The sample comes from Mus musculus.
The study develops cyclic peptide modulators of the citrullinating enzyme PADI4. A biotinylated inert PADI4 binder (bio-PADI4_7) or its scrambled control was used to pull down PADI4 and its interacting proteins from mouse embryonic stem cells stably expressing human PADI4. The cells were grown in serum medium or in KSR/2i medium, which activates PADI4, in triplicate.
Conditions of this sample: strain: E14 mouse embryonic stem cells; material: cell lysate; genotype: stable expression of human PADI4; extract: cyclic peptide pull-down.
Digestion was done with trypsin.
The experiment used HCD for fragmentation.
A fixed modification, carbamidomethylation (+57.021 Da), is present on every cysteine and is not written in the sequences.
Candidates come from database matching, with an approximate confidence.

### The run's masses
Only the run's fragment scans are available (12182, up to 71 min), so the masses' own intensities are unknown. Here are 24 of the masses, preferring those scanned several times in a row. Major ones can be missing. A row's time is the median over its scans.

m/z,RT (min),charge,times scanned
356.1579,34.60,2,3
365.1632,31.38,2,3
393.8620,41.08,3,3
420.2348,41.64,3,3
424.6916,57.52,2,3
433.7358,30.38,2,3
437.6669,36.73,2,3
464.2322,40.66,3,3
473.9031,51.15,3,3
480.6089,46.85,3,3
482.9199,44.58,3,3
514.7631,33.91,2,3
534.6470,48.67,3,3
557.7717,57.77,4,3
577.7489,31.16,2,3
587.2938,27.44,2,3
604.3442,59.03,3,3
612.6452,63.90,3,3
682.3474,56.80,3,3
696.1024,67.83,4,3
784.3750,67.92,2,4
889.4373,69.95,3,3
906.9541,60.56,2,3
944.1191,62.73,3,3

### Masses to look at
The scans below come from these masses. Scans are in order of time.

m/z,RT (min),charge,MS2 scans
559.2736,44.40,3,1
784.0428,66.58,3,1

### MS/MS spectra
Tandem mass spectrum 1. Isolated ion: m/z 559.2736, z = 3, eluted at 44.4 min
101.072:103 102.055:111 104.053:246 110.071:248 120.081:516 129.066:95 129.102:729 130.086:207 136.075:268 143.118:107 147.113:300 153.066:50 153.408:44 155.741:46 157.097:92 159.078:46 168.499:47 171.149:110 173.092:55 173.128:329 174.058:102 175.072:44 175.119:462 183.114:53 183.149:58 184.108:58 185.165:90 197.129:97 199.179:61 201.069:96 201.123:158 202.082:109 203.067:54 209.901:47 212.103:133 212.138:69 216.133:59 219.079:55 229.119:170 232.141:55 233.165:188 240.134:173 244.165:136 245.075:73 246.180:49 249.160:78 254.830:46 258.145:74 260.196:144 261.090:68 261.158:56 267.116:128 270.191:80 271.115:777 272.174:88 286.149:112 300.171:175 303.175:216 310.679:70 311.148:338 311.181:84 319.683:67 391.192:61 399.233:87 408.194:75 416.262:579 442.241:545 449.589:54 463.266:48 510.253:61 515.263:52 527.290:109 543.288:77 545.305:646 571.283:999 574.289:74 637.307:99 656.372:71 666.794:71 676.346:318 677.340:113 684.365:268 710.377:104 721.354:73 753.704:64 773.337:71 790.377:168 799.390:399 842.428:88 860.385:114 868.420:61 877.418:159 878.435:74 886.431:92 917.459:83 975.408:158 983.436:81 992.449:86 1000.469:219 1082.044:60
Ranking:
#1 RIGDELDSNMELQR, probability 99%
What each peak is:
571.28  b5
545.31  y4
416.26  y3
442.24  b4
175.12  y1
799.39  b7
676.35  y5
684.37  b6
104.05  immonium M
1000.47  b9
303.18  y2
229.12  int(LD)
790.38  y6
877.42  y7
975.41  y8-17
201.12  int(LD-28)
860.39  y7-17
286.15  b5(2+)
102.06  immonium E
202.08  int(SN)
527.29  y4-18
101.07  immonium Q
886.43  b8
399.23  y3-17
992.45  y8
983.44  b9-17
270.19  b2
543.29  a5
245.08  int(DE)
656.37  a6
666.79  y11-17(2+)
261.09  int(ME)
868.42  b8-18
391.19  b7-18(2+)
203.07  int(DS)
175.07  int(DS-28)

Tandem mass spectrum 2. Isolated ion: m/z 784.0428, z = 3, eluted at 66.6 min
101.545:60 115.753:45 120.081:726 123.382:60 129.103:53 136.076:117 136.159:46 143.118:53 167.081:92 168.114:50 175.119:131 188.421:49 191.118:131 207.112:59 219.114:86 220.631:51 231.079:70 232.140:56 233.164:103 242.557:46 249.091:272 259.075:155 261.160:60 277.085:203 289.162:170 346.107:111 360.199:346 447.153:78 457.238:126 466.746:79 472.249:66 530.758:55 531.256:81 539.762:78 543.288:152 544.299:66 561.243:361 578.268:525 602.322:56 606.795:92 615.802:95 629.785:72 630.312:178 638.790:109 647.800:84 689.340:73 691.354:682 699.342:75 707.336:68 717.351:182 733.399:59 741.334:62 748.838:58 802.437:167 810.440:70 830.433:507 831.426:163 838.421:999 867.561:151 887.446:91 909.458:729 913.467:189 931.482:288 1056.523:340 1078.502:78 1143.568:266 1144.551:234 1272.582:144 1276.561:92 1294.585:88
Ranking:
#1 DRLSASSLTM[+15.9949]ESFAFLW[+31.9898]AGGR, probability 90%
What each peak is:
838.42  y7
909.46  y8
120.08  immonium F
691.35  y6
578.27  y5
830.43  b8
561.24  y5-17
360.20  y4
1056.52  y9
931.48  b9
249.09  int(TM[+15.9949])
1143.57  y10
277.09  int(M[+15.9949]E)
913.47  b9-18
717.35  b7
630.31  b6
289.16  y3
802.44  a8
259.08  int(M[+15.9949]E-18)
543.29  b5
1272.58  y11
175.12  y1
191.12  int(FA-28)
457.24  b9-18(2+)
638.79  b12-18(2+)
233.16  int(FL-28)
1294.59  b12
219.11  int(FA)
647.80  b12(2+)
531.26  b10-17(2+)
539.76  b10(2+)
1078.50  b10
699.34  b7-18
231.08  int(TM[+15.9949]-18)
472.25  b4
261.16  int(FL)
602.32  a6
232.14  y2
530.76  b10-18(2+)

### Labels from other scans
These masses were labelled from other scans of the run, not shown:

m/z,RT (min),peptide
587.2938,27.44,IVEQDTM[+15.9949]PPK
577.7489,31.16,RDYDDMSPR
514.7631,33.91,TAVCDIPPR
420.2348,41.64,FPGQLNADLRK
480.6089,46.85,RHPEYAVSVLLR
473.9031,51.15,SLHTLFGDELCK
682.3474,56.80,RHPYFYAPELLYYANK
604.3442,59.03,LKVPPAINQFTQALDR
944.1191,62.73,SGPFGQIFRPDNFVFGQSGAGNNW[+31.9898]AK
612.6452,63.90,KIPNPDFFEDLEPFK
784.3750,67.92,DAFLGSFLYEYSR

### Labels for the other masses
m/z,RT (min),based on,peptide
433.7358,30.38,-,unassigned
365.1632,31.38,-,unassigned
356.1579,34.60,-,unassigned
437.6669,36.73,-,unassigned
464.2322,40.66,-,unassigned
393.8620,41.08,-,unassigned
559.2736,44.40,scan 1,RIGDELDSNMELQR
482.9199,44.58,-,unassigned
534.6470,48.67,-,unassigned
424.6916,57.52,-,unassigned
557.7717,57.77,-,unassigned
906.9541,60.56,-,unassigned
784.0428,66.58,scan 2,DRLSASSLTM[+15.9949]ESFAFLW[+31.9898]AGGR
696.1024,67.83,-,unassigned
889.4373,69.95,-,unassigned